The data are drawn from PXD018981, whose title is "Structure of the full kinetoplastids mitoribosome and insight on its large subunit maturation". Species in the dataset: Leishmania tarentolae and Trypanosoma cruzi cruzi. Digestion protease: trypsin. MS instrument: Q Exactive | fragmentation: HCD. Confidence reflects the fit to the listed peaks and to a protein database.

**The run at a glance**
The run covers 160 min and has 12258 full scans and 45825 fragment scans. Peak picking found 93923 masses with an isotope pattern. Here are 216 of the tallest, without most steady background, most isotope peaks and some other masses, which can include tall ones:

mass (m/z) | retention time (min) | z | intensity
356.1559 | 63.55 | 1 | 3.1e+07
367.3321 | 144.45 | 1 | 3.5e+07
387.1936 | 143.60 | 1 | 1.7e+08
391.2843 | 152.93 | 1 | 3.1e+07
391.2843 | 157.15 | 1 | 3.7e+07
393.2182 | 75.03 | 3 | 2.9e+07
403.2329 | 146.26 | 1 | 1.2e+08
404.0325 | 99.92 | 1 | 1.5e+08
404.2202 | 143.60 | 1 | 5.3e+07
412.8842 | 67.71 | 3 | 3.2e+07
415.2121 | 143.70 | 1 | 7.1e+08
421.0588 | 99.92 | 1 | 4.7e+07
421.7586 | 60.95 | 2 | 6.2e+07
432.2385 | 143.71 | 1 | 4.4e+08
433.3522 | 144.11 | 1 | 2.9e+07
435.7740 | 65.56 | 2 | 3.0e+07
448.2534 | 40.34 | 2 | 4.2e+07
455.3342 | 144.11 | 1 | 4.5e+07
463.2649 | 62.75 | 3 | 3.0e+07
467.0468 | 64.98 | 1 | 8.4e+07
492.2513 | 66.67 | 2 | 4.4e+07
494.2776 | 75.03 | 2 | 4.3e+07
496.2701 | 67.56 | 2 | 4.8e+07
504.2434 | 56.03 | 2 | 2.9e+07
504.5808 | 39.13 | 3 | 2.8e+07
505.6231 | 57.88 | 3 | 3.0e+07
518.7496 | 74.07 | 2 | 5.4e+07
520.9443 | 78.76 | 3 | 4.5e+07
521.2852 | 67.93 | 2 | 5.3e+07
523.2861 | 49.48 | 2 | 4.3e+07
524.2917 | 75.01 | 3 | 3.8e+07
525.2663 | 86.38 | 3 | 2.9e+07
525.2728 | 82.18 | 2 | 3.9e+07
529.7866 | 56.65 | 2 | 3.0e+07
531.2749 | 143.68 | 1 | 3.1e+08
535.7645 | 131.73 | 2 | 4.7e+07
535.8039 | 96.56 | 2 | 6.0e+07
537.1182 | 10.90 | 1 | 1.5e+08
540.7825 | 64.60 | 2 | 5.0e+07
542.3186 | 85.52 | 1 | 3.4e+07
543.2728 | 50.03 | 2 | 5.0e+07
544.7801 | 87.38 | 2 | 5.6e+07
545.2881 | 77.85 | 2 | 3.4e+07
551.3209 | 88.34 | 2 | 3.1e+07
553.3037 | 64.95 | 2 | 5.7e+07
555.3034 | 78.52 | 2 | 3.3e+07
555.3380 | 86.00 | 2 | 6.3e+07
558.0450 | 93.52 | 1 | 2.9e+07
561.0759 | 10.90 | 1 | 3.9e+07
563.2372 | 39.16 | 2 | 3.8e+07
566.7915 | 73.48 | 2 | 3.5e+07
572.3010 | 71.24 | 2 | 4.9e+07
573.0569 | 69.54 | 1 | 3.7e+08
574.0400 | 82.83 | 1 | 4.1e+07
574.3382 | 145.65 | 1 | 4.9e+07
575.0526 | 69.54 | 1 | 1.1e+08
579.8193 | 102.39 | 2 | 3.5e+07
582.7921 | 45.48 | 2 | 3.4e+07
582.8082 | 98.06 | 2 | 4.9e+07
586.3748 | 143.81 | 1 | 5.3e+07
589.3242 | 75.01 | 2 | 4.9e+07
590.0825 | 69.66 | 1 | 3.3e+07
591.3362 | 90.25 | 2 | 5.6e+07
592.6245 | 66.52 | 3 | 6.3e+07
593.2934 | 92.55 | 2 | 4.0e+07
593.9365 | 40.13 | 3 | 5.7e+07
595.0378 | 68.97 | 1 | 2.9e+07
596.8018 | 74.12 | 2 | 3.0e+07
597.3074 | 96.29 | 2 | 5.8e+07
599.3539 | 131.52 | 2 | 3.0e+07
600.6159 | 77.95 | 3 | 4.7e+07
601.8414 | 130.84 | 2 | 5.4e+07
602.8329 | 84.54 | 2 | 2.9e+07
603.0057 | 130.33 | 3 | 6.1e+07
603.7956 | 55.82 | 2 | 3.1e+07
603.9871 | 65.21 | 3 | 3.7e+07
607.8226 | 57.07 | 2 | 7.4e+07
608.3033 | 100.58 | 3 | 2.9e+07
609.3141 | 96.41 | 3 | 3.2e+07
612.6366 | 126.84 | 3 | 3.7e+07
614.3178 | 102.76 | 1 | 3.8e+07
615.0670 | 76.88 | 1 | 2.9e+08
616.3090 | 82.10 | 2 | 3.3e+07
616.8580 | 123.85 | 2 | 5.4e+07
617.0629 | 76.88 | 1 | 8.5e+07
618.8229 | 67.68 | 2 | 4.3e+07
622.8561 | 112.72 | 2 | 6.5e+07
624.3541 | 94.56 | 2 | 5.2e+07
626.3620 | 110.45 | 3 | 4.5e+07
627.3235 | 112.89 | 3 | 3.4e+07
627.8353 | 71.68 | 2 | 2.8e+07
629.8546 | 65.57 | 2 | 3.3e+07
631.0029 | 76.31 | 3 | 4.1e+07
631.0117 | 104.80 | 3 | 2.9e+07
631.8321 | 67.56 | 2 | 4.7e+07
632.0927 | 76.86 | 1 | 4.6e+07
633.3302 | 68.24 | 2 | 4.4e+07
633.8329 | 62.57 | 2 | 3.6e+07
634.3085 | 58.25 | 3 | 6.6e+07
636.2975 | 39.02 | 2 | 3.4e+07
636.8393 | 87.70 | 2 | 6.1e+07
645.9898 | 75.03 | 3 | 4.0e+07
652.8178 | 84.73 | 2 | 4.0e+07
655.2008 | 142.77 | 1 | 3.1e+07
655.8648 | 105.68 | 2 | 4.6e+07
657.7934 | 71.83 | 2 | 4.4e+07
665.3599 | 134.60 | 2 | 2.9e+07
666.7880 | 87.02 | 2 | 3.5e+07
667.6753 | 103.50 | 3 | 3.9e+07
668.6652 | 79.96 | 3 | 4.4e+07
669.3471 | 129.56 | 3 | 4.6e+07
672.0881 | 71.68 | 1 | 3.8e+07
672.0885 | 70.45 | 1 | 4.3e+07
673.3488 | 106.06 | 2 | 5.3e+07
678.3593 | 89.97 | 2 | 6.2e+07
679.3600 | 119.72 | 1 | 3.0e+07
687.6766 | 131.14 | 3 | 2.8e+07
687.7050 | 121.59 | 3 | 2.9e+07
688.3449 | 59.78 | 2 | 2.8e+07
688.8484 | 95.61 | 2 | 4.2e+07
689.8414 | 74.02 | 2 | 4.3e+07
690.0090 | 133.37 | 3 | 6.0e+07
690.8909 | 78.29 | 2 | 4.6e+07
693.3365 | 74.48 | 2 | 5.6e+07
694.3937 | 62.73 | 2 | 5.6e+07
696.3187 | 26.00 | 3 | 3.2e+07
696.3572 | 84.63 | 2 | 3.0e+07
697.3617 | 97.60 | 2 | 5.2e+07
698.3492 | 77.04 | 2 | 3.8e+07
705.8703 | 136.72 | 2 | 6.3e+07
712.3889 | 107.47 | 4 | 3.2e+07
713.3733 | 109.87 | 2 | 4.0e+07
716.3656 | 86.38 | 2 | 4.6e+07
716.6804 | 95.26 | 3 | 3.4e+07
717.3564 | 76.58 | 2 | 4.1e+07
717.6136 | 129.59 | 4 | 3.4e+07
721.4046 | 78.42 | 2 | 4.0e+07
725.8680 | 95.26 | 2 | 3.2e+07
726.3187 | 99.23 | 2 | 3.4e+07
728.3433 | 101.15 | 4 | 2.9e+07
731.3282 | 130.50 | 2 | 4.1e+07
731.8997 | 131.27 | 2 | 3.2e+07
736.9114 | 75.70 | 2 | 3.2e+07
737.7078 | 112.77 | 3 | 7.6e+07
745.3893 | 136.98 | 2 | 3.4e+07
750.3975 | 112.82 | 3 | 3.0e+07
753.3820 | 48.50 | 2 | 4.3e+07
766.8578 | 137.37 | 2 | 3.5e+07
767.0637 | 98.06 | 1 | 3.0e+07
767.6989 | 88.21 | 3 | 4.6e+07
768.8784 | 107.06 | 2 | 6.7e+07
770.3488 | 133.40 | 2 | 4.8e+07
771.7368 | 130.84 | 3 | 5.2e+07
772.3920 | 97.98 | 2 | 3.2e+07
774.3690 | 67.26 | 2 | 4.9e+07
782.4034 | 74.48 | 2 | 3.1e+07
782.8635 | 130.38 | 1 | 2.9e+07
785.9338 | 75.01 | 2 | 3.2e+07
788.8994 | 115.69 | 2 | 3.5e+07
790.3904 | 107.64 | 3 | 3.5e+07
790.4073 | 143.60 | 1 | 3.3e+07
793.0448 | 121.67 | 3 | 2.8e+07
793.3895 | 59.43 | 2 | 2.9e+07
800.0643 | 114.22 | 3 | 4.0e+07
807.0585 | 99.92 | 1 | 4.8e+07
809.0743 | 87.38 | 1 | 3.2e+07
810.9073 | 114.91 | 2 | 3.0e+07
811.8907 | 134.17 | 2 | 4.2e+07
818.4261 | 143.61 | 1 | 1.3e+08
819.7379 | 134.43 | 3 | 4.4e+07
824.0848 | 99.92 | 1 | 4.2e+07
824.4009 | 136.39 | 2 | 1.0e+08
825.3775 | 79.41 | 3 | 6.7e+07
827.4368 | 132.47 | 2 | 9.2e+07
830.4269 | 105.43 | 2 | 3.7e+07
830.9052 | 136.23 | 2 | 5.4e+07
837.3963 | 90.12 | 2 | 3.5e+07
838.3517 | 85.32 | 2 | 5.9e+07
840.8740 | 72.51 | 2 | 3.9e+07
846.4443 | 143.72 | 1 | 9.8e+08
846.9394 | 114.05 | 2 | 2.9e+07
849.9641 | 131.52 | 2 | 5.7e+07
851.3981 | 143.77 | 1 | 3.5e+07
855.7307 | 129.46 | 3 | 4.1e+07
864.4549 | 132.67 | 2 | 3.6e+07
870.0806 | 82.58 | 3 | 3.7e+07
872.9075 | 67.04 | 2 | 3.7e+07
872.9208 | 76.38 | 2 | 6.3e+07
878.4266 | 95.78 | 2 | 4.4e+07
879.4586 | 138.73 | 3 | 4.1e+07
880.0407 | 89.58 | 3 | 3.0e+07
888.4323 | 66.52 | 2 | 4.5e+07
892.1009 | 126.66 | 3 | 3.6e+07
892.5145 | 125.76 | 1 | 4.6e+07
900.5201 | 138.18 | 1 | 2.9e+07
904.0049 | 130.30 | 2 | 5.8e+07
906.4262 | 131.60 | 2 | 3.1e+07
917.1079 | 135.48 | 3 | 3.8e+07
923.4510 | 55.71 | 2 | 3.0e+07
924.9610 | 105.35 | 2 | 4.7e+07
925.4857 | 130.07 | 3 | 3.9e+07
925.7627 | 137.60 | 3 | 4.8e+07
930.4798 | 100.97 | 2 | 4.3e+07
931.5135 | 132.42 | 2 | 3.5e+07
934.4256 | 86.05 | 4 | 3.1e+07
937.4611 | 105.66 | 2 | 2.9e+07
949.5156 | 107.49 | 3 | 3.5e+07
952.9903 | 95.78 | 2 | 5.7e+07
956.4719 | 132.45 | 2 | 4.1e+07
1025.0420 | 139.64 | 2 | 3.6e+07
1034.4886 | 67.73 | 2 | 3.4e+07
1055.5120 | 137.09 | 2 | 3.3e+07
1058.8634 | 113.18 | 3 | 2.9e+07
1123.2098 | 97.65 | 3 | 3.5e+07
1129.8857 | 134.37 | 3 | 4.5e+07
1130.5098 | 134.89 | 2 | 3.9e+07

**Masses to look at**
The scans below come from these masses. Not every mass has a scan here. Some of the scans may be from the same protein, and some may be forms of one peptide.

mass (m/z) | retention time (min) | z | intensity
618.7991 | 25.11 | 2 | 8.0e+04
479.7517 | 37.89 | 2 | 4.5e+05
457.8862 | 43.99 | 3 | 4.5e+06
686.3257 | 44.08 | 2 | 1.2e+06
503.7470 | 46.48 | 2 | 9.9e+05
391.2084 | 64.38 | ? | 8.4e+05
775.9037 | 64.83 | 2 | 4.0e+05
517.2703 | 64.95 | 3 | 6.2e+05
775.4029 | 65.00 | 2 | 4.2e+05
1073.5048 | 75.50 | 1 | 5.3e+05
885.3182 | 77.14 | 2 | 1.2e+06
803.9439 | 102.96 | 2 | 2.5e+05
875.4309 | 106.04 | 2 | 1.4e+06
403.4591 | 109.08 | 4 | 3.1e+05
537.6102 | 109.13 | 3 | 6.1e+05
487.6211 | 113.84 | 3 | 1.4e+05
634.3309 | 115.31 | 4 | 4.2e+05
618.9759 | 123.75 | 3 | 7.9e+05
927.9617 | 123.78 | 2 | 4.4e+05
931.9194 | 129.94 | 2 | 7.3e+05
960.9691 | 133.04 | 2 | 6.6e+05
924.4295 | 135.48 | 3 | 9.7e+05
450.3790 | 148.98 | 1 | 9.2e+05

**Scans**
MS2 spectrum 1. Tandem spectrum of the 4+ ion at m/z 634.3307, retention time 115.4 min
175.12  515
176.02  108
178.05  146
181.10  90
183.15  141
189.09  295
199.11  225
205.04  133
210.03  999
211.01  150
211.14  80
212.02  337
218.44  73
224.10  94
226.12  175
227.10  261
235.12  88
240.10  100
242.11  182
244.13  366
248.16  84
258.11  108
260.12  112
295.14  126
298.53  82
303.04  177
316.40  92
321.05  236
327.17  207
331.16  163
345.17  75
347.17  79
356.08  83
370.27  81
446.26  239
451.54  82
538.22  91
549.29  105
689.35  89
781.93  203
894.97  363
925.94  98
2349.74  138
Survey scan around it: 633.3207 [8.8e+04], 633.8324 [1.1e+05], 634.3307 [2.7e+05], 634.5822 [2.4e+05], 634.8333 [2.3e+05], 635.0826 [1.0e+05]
Suggested sequence: GVSTSTAAAPEPHEDVEWLLLRR (prob. 0.60)
Peaks accounted for: 175.12 y1, 244.13 b3, 894.97 y14^2, 327.17 b4-H2O, 781.93 y12^2, 242.11 internal STA-H2O, 226.12 b3-H2O, 331.16 internal STAA, 260.12 internal STA

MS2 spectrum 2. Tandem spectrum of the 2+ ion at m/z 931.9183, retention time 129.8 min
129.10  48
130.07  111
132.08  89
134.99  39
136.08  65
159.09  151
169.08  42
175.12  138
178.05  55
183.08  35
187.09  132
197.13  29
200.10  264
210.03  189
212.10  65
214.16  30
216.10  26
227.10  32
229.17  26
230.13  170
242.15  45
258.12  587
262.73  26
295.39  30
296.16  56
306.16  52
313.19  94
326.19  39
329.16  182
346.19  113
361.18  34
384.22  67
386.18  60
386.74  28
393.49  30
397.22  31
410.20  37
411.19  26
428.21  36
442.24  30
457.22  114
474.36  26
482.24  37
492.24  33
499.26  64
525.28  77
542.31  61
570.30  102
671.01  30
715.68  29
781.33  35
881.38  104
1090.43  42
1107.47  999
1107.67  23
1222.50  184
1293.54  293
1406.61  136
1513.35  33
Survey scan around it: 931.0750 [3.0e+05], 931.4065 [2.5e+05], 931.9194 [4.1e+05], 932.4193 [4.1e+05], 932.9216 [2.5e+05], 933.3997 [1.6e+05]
Suggested sequence: AWAQLADPETGC[Carbamidomethyl]AWMR (prob. 0.99)
Peaks accounted for: 1107.47 y9, 258.12 b2, 1293.54 y11, 200.10 internal AQ, 1222.50 y10, 329.16 b3, 230.13 a2, 159.09 immonium W, 175.12 y1, 1406.61 y12, 457.22 b4, 881.38 y7, 570.30 b5, 313.19 internal AQL, 384.22 internal AQLA, 542.31 a5, 386.18 internal WAQ, 306.16 y2, 242.15 internal QL, 428.21 internal QLAD, 492.24 y3, 227.10 internal PE, 214.16 internal QL-CO

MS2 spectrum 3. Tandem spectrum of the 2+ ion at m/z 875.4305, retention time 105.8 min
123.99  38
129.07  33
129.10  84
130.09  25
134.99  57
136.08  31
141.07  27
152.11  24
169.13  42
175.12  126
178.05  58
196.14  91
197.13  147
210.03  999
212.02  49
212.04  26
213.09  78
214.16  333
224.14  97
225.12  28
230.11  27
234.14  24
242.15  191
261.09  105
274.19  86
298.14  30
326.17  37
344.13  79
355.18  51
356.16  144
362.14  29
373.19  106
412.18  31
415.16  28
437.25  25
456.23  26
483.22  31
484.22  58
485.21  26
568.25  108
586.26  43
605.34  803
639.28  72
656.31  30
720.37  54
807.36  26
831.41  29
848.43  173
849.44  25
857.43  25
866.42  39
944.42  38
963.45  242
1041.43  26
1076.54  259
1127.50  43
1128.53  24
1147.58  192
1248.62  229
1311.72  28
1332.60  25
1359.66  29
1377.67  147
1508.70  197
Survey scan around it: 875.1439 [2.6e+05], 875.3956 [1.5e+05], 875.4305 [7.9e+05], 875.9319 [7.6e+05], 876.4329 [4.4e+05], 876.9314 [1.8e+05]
Suggested sequence: QLMETALDQDPAYVR (prob. 0.99)
Peaks accounted for: 605.34 y5, 214.16 a2, 1076.54 y9, 963.45 y8, 1248.62 y11, 1508.70 y13, 1147.58 y10, 242.15 b2, 848.43 y7, 1377.67 y12, 356.16 b3-NH3, 175.12 y1, 373.19 b3, 261.09 internal ME, 224.14 b2-H2O, 274.19 y2, 344.13 internal MET-H2O, 213.09 internal DP, 484.22 b4-H2O, 720.37 y6, 355.18 b3-H2O, 1127.50 b10-H2O, 586.26 b5-NH3, 866.42 parent-H2O^2, 136.08 immonium Y, 412.18 internal QDPA, 656.31 b6-H2O, 831.41 y7-NH3, 362.14 internal MET, 1359.66 y12-H2O, 225.12 b2-NH3, 485.21 b4-NH3, 437.25 y3

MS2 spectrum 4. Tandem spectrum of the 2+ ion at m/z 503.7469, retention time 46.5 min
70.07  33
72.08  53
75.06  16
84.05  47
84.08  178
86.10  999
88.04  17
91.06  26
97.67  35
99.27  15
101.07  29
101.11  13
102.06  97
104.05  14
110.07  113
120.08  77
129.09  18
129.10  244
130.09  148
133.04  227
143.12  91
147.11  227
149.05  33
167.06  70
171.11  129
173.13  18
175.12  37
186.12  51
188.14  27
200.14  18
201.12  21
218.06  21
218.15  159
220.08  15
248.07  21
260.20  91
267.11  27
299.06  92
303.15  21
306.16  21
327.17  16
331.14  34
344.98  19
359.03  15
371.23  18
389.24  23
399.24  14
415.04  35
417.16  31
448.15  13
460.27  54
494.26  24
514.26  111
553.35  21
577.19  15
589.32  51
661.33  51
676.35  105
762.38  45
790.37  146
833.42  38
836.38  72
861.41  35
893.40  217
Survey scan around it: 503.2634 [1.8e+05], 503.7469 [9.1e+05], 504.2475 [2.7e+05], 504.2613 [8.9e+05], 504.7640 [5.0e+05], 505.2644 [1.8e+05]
Suggested sequence: LGC[Carbamidomethyl]SVDDLK (prob. 0.99)
Peaks accounted for: 86.10 immonium L/I, 129.10 y1-H2O, 133.04 immonium C(cam), 147.11 y1, 893.40 y8, 84.08 immonium K-NH3, 130.09 y1-NH3, 171.11 b2, 676.35 y6, 143.12 a2, 260.20 y2, 836.38 y7, 72.08 immonium V, 589.32 y5, 331.14 b3, 417.16 internal SVDD, 303.15 a3, 218.06 internal GC[Carbamidomethyl], 248.07 internal C[Carbamidomethyl]S, 88.04 immonium D, 220.08 internal C[Carbamidomethyl]S-CO, 101.11 immonium K
Probable co-eluting peptide: RLEDFEAK, 2+, precursor 504.26. Ions: 218.15 y2, 399.24 b3, 494.26 y4, 514.26 b4, 661.33 b5, 790.37 b6, 861.41 b7

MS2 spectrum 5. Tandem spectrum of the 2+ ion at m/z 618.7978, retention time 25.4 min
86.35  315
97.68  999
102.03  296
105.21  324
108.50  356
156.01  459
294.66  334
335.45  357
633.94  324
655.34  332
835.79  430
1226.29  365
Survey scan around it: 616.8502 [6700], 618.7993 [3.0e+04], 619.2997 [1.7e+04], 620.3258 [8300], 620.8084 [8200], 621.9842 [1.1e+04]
Suggested sequence: no confident match

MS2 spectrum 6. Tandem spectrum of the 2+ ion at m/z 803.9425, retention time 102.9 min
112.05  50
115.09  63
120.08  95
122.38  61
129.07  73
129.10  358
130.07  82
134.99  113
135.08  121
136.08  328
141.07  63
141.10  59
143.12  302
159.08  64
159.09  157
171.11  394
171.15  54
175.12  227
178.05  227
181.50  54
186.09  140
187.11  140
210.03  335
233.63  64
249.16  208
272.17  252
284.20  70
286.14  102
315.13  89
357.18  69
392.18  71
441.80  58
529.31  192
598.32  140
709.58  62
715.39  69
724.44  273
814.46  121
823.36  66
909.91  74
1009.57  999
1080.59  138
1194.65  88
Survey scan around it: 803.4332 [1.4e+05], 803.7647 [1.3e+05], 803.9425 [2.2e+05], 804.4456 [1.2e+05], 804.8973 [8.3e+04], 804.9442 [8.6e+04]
Suggested sequence: AVLENAPSTPPELLR (prob. 0.99)
Peaks accounted for: 1009.57 y9, 171.11 b2, 143.12 a2, 724.44 y6, 175.12 y1, 598.32 b6, 286.14 internal PST, 315.13 internal ENA, 1194.65 y11, 284.20 b3, 357.18 internal LEN

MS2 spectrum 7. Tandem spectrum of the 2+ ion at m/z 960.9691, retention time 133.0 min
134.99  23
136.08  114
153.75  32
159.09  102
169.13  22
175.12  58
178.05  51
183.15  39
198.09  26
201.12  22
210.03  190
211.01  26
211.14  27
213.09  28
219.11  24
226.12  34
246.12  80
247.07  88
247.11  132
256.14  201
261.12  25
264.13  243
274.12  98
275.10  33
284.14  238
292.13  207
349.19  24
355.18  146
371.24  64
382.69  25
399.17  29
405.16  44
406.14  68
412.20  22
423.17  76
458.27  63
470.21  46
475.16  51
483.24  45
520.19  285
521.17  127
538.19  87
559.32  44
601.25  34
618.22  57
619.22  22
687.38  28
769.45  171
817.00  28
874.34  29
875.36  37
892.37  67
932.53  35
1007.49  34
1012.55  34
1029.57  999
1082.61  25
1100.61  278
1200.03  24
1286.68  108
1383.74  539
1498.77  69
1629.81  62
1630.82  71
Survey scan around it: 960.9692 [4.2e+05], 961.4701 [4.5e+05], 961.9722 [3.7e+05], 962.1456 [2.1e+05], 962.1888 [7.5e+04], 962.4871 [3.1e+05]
Suggested sequence: QYMDPWAPYPLTSPVR (prob. 0.99)
Peaks accounted for: 1029.57 y9, 1383.74 y12, 520.19 b4-H2O, 1100.61 y10, 264.13 a2, 284.14 internal PW, 292.13 b2, 256.14 internal PW-CO, 769.45 y7, 355.18 internal PWA, 521.17 b4-NH3, 136.08 immonium Y, 1286.68 y11, 159.09 immonium W, 274.12 b2-H2O, 247.07 internal MD, 538.19 b4, 423.17 b3, 1630.82 y14+i, 1498.77 y13, 406.14 b3-NH3, 892.37 b7, 371.24 y3, 458.27 y4, 1629.81 y14, 175.12 y1, 618.22 b5-NH3, 470.21 internal DPWA, 405.16 b3-H2O, 559.32 y5, 183.15 internal PL-CO, 932.53 y8, 1012.55 y9-NH3, 275.10 b2-NH3, 399.17 internal DPW, 213.09 internal DP, 211.14 internal PL, 261.12 internal PY, 1082.61 y10-H2O

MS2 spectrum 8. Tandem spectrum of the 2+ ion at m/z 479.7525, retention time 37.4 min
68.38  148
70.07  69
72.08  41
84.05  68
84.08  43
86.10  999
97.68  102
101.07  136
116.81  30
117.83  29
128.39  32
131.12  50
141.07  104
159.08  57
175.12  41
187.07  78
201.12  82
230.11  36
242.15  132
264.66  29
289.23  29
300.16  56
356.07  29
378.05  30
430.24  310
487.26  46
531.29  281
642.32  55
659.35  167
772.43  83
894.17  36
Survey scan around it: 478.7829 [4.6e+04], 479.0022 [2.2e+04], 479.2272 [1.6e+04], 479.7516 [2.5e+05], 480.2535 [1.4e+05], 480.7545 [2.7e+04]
Suggested sequence: ADLQTPSAR (prob. 0.99)
Peaks accounted for: 86.10 immonium L/I, 430.24 y4, 531.29 y5, 659.35 y6, 101.07 immonium Q, 242.15 internal LQ, 772.43 y7, 187.07 b2, 70.07 immonium P, 84.05 immonium Q-NH3, 159.08 a2, 300.16 b3, 642.32 y6-NH3, 175.12 y1, 230.11 internal QT

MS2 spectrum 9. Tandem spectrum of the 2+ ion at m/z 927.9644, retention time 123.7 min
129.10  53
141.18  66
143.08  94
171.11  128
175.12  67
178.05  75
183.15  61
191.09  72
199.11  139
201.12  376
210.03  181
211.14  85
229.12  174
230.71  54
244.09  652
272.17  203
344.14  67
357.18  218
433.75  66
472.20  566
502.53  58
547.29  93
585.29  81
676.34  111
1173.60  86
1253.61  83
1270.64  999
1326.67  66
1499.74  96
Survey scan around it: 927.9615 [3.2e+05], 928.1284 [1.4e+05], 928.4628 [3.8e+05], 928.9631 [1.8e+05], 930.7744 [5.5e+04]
Suggested sequence: DLQDLPFVNHEQFPR (prob. 0.99)
Peaks accounted for: 1270.64 y10, 244.09 internal QD, 472.20 b4, 201.12 a2, 357.18 b3, 272.17 y2, 229.12 b2, 676.34 y5, 547.29 y4, 211.14 internal LP, 1253.61 y10-NH3, 585.29 b5, 175.12 y1, 183.15 internal LP-CO

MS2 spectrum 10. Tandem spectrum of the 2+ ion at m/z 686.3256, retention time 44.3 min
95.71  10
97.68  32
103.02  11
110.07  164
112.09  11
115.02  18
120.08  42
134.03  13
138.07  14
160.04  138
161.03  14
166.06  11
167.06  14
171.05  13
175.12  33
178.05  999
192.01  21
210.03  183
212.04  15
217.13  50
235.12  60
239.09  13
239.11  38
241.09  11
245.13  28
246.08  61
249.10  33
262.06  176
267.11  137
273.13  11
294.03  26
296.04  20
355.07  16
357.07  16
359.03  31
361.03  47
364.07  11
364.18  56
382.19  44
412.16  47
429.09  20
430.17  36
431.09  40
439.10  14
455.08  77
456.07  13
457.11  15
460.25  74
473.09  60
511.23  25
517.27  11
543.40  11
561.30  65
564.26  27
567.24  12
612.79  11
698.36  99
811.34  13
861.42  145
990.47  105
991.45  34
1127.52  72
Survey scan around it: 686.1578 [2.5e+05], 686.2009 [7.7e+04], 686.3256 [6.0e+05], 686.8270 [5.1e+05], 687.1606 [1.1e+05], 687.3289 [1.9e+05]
Suggested sequence: FPHEYHTPTSR (prob. 0.99)
Peaks accounted for: 110.07 immonium H, 861.42 y7, 990.47 y8, 698.36 y6, 460.25 y4, 1127.52 y9, 561.30 y5, 364.18 b3-H2O, 217.13 a2, 412.16 internal HEY-H2O, 382.19 b3, 120.08 immonium F, 430.17 internal HEY, 175.12 y1, 245.13 b2, 564.26 y9^2, 511.23 b4, 811.34 b6, 612.79 y10^2, 112.09 immonium R-NH3

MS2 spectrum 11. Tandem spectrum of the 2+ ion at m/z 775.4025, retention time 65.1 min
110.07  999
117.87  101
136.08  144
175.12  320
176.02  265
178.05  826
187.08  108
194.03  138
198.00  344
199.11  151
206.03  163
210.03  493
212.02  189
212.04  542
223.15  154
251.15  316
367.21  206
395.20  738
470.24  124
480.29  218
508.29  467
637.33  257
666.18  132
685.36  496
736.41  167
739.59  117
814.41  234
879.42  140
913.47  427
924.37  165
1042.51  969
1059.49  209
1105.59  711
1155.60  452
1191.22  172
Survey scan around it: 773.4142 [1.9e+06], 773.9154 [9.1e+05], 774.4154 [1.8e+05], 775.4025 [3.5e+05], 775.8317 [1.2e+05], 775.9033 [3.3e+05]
Suggested sequence: TGVHIEVEPTNPTR (prob. 0.90)
Peaks accounted for: 110.07 immonium H, 1042.51 y9, 395.20 b4, 685.36 y6, 508.29 b5, 1155.60 y10, 913.47 y8, 175.12 y1, 251.15 internal HI, 637.33 b6, 814.41 y7, 480.29 a5, 367.21 a4, 736.41 b7, 223.15 internal HI-CO, 199.11 internal PT, 470.24 y4-NH3

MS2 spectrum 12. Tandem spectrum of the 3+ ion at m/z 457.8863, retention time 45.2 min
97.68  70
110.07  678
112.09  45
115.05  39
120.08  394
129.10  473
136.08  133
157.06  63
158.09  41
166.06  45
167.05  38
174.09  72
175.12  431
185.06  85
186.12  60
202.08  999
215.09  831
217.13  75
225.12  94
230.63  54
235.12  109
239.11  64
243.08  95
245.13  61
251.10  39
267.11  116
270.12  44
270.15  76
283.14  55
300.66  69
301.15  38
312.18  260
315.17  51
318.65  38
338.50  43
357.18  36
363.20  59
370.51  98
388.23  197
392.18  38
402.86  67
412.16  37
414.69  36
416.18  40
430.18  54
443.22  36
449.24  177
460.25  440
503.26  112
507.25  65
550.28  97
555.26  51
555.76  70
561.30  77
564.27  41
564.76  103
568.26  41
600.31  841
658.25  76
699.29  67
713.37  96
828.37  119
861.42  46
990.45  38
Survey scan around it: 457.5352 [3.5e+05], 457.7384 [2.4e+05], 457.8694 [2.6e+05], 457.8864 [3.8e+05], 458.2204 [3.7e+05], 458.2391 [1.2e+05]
The same neutral mass as scan 10, in a different charge state. The peaks in common include scan 10's b2, y1, y4, y5, y7 and y9^2.
Suggested sequence: FPHEYHTPTSR (prob. 0.99)
Peaks accounted for: 110.07 immonium H, 460.25 y4, 175.12 y1, 120.08 immonium F, 136.08 immonium Y, 561.30 y5, 217.13 a2, 555.76 y9-H2O^2+i, 245.13 b2, 363.20 y3, 230.63 y4^2, 430.18 internal HEY, 555.26 y9-H2O^2, 861.42 y7, 112.09 immonium R-NH3, 564.27 y9^2, 158.09 y1-NH3, 412.16 internal HEY-H2O, 443.22 y4-NH3
Probable co-eluting peptide: SNLPDVNR, 2+, precursor 457.74. Ions: 202.08 b2, 315.17 b3, 388.23 y3, 503.26 y4, 600.31 y5

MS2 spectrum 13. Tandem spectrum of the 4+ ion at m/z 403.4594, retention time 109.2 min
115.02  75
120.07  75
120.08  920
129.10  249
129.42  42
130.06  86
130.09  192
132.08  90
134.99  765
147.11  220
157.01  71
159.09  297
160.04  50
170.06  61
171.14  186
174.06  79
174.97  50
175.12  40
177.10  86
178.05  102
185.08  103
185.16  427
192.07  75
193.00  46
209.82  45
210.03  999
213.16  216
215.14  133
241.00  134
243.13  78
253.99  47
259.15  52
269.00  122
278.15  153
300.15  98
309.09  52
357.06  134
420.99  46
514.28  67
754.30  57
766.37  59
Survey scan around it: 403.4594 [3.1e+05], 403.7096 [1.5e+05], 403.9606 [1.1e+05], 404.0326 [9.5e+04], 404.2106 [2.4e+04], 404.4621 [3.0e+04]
Suggested sequence: IVLEGFWDHHVMK (prob. 0.90)
Peaks accounted for: 120.08 immonium F, 185.16 a2, 159.09 immonium W, 129.10 y1-H2O, 147.11 y1, 213.16 b2, 130.09 y1-NH3, 278.15 y2, 300.15 internal LEG, 514.28 y4, 766.37 y6

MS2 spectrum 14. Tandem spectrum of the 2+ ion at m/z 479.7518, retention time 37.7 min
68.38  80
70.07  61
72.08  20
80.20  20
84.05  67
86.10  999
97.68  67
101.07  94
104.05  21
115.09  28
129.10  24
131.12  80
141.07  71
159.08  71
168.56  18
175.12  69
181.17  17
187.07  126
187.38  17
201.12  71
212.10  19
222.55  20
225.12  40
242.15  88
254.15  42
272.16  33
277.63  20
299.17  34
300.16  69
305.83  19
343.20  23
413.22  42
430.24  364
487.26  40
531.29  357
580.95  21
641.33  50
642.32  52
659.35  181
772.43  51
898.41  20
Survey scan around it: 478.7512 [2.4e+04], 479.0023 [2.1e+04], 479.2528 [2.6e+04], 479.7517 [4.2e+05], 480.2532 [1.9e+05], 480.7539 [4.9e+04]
The same precursor as scan 8 and at about the same time. The peaks in common include scan 8's b2, b3, y1, y4, y5, y6 and y7.
Suggested sequence: ADLQTPSAR (prob. 0.99)
Peaks accounted for: 86.10 immonium L/I, 430.24 y4, 531.29 y5, 659.35 y6, 187.07 b2, 101.07 immonium Q, 242.15 internal LQ, 159.08 a2, 300.16 b3, 175.12 y1, 84.05 immonium Q-NH3, 70.07 immonium P, 642.32 y6-NH3, 772.43 y7, 641.33 y6-H2O, 413.22 y4-NH3, 272.16 a3, 343.20 internal LQT

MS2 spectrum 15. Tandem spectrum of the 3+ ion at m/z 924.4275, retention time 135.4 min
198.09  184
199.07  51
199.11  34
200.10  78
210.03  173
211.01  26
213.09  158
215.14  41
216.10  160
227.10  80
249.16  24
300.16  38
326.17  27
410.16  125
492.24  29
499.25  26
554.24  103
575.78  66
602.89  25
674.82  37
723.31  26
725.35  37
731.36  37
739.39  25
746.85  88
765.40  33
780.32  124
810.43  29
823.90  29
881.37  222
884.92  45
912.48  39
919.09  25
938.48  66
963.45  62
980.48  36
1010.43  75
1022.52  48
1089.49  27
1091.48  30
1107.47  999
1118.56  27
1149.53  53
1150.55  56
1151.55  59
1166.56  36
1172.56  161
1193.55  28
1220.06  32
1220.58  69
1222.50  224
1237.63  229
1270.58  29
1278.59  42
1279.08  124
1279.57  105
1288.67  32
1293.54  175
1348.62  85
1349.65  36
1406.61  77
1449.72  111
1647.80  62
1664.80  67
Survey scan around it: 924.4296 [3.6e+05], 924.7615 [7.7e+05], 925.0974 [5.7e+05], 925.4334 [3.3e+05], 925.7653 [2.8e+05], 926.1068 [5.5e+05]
Against scan 2, this peptide measures about 908.44 Da heavier. Shared peaks include scan 2's y3, y7, y9, y10, y11 and y12. Moved by the same mass: scan 2's b2 to 1166.56 (b10 here).
Suggested sequence: QSPDPIDRAWAQLADPETGC[Carbamidomethyl]AWMR (prob. 0.99)
Peaks accounted for: 1107.47 y9, 1222.50 y10, 881.37 y7, 198.09 b2-H2O, 1293.54 y11, 1172.56 y20^2, 216.10 b2, 213.09 internal PD, 410.16 b4-H2O, 780.32 y6, 1279.08 y22^2+i, 554.24 y9^2, 1348.62 b12-NH3, 227.10 internal PE, 200.10 internal AQ, 1406.61 y12, 1010.43 y8, 1220.58 b11-NH3, 1664.80 b15, 1647.80 b15-NH3, 963.45 b9-NH3, 1151.55 b10-NH3+2i, 1150.55 b10-NH3+i, 1149.53 b10-NH3, 199.07 b2-NH3, 1278.59 y22^2, 300.16 internal LAD, 674.82 b12-NH3^2, 731.36 b13-NH3^2, 1166.56 b10, 980.48 b9, 199.11 internal PE-CO, 492.24 y3, 823.90 b15-H2O^2, 326.17 internal DPI, 723.31 y5, 739.39 internal PIDRAW

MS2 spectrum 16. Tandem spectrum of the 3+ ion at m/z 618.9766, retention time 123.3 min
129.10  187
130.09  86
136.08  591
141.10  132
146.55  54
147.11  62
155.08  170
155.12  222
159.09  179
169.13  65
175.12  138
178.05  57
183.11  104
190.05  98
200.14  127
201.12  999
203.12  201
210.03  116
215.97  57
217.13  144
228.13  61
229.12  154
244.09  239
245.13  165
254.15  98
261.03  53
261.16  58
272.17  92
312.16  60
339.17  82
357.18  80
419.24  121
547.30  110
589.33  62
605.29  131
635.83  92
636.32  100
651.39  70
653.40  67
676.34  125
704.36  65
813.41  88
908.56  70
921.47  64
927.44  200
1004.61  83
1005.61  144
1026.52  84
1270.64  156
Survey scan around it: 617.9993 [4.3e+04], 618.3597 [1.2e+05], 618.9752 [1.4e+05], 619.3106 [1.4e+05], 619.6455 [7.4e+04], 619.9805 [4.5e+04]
Same neutral mass as scan 9, in a different charge state and at about the same time. The peaks in common include that scan's b2, b3, y1, y2, y4, y5 and y10.
Suggested sequence: DLQDLPFVNHEQFPR (prob. 0.99)
Peaks accounted for: 201.12 a2, 927.44 y7, 1270.64 y10, 229.12 b2, 175.12 y1, 676.34 y5, 419.24 y3, 547.30 y4, 636.32 y10^2+i, 635.83 y10^2, 272.17 y2, 813.41 y6, 1026.52 y8, 339.17 b3-H2O, 357.18 b3

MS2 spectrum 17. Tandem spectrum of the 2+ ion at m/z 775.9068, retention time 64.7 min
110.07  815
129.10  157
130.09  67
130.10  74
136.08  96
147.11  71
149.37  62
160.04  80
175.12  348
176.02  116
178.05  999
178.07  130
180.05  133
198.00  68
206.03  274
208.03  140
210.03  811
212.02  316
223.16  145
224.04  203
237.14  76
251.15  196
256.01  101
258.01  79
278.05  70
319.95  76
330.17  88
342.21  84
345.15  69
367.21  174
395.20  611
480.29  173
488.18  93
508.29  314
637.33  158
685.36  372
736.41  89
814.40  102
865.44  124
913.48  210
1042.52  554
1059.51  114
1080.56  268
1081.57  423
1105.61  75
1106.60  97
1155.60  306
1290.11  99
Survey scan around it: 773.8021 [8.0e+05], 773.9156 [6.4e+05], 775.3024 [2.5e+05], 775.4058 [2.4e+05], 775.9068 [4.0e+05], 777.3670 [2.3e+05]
Suggested sequence: TGVHIEVEPTNPTR with an M+1 precursor (prob. 0.90)
Peaks accounted for: 110.07 immonium H, 395.20 b4, 1042.52 y9, 685.36 y6, 175.12 y1, 508.29 b5, 1155.60 y10, 913.48 y8, 367.21 a4, 480.29 a5, 637.33 b6, 865.44 b8, 814.40 y7, 736.41 b7

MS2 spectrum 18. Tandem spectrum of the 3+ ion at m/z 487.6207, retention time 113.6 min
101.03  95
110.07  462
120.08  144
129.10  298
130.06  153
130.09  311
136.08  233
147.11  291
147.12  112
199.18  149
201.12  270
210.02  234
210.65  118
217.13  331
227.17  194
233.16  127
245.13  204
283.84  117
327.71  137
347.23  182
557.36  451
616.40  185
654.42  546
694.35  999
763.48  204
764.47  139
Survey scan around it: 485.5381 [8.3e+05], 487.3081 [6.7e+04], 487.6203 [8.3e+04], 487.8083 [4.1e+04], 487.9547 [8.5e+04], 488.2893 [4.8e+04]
Suggested sequence: DLRPPDIPPISLK (prob. 0.90)
Peaks accounted for: 694.35 b6, 654.42 y6, 557.36 y5, 130.09 y1-NH3, 129.10 y1-H2O, 147.11 y1, 201.12 a2, 347.23 y3, 327.71 y6^2

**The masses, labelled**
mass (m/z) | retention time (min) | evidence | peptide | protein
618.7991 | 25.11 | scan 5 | unknown | -
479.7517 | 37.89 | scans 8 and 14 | ADLQTPSAR | Nudix hydrolase domain-containing protein (A0A640KVK5)
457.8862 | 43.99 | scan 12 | FPHEYHTPTSR | LysM domain-containing protein (Q4DEM5)
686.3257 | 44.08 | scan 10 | FPHEYHTPTSR | LysM domain-containing protein (Q4DEM5)
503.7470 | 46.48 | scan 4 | LGC[Carbamidomethyl]SVDDLK | LysM domain-containing protein (Q4DEM5)
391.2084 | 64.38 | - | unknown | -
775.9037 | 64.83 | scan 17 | TGVHIEVEPTNPTR with an M+1 precursor | Nudix hydrolase domain-containing protein (A0A640KVK5)
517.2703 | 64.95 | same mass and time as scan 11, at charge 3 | TGVHIEVEPTNPTR | Nudix hydrolase domain-containing protein (A0A640KVK5)
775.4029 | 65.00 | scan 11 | TGVHIEVEPTNPTR | Nudix hydrolase domain-containing protein (A0A640KVK5)
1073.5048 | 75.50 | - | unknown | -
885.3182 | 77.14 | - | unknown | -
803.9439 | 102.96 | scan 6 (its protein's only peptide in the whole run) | AVLENAPSTPPELLR | Uncharacterized protein (A0A640KM92) (rests on one peptide)
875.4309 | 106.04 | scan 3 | QLMETALDQDPAYVR | Nudix hydrolase domain-containing protein (A0A640KVK5)
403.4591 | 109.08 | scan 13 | IVLEGFWDHHVMK | LysM domain-containing protein (Q4DEM5)
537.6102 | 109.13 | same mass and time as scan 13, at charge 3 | IVLEGFWDHHVMK | LysM domain-containing protein (Q4DEM5)
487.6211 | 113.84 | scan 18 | DLRPPDIPPISLK | Nudix hydrolase domain-containing protein (A0A640KVK5)
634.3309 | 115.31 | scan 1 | GVSTSTAAAPEPHEDVEWLLLRR (uncertain) | Nudix hydrolase domain-containing protein (A0A640KVK5), if the peptide is right
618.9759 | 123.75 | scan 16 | DLQDLPFVNHEQFPR | LysM domain-containing protein (Q4DEM5)
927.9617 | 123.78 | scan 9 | DLQDLPFVNHEQFPR | LysM domain-containing protein (Q4DEM5)
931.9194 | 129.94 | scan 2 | AWAQLADPETGC[Carbamidomethyl]AWMR | Nudix hydrolase domain-containing protein (A0A640KVK5)
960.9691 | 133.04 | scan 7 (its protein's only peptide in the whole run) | QYMDPWAPYPLTSPVR | Uncharacterized protein (A0A640K8B8) (rests on one peptide)
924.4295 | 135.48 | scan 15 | QSPDPIDRAWAQLADPETGC[Carbamidomethyl]AWMR | Nudix hydrolase domain-containing protein (A0A640KVK5)
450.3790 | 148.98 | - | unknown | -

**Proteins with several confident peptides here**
- Scans 2, 3, 8, 11, 14, 15, 17 and 18: 6 peptides of Nudix hydrolase domain-containing protein (LtaPh_3226300, A0A640KVK5). These scans cover residues 152-160, 209-222, 256-270, 307-319 and 405-428 of its 512 residues. Scan 1 may belong here too.
- Scans 4, 9, 10, 12, 13 and 16: 4 peptides of LysM domain-containing protein (Tc00.1047053507941.10, Q4DEM5, Trypanosoma cruzi). These scans cover residues 246-258, 498-506, 707-717 and 797-811 of its 818 residues.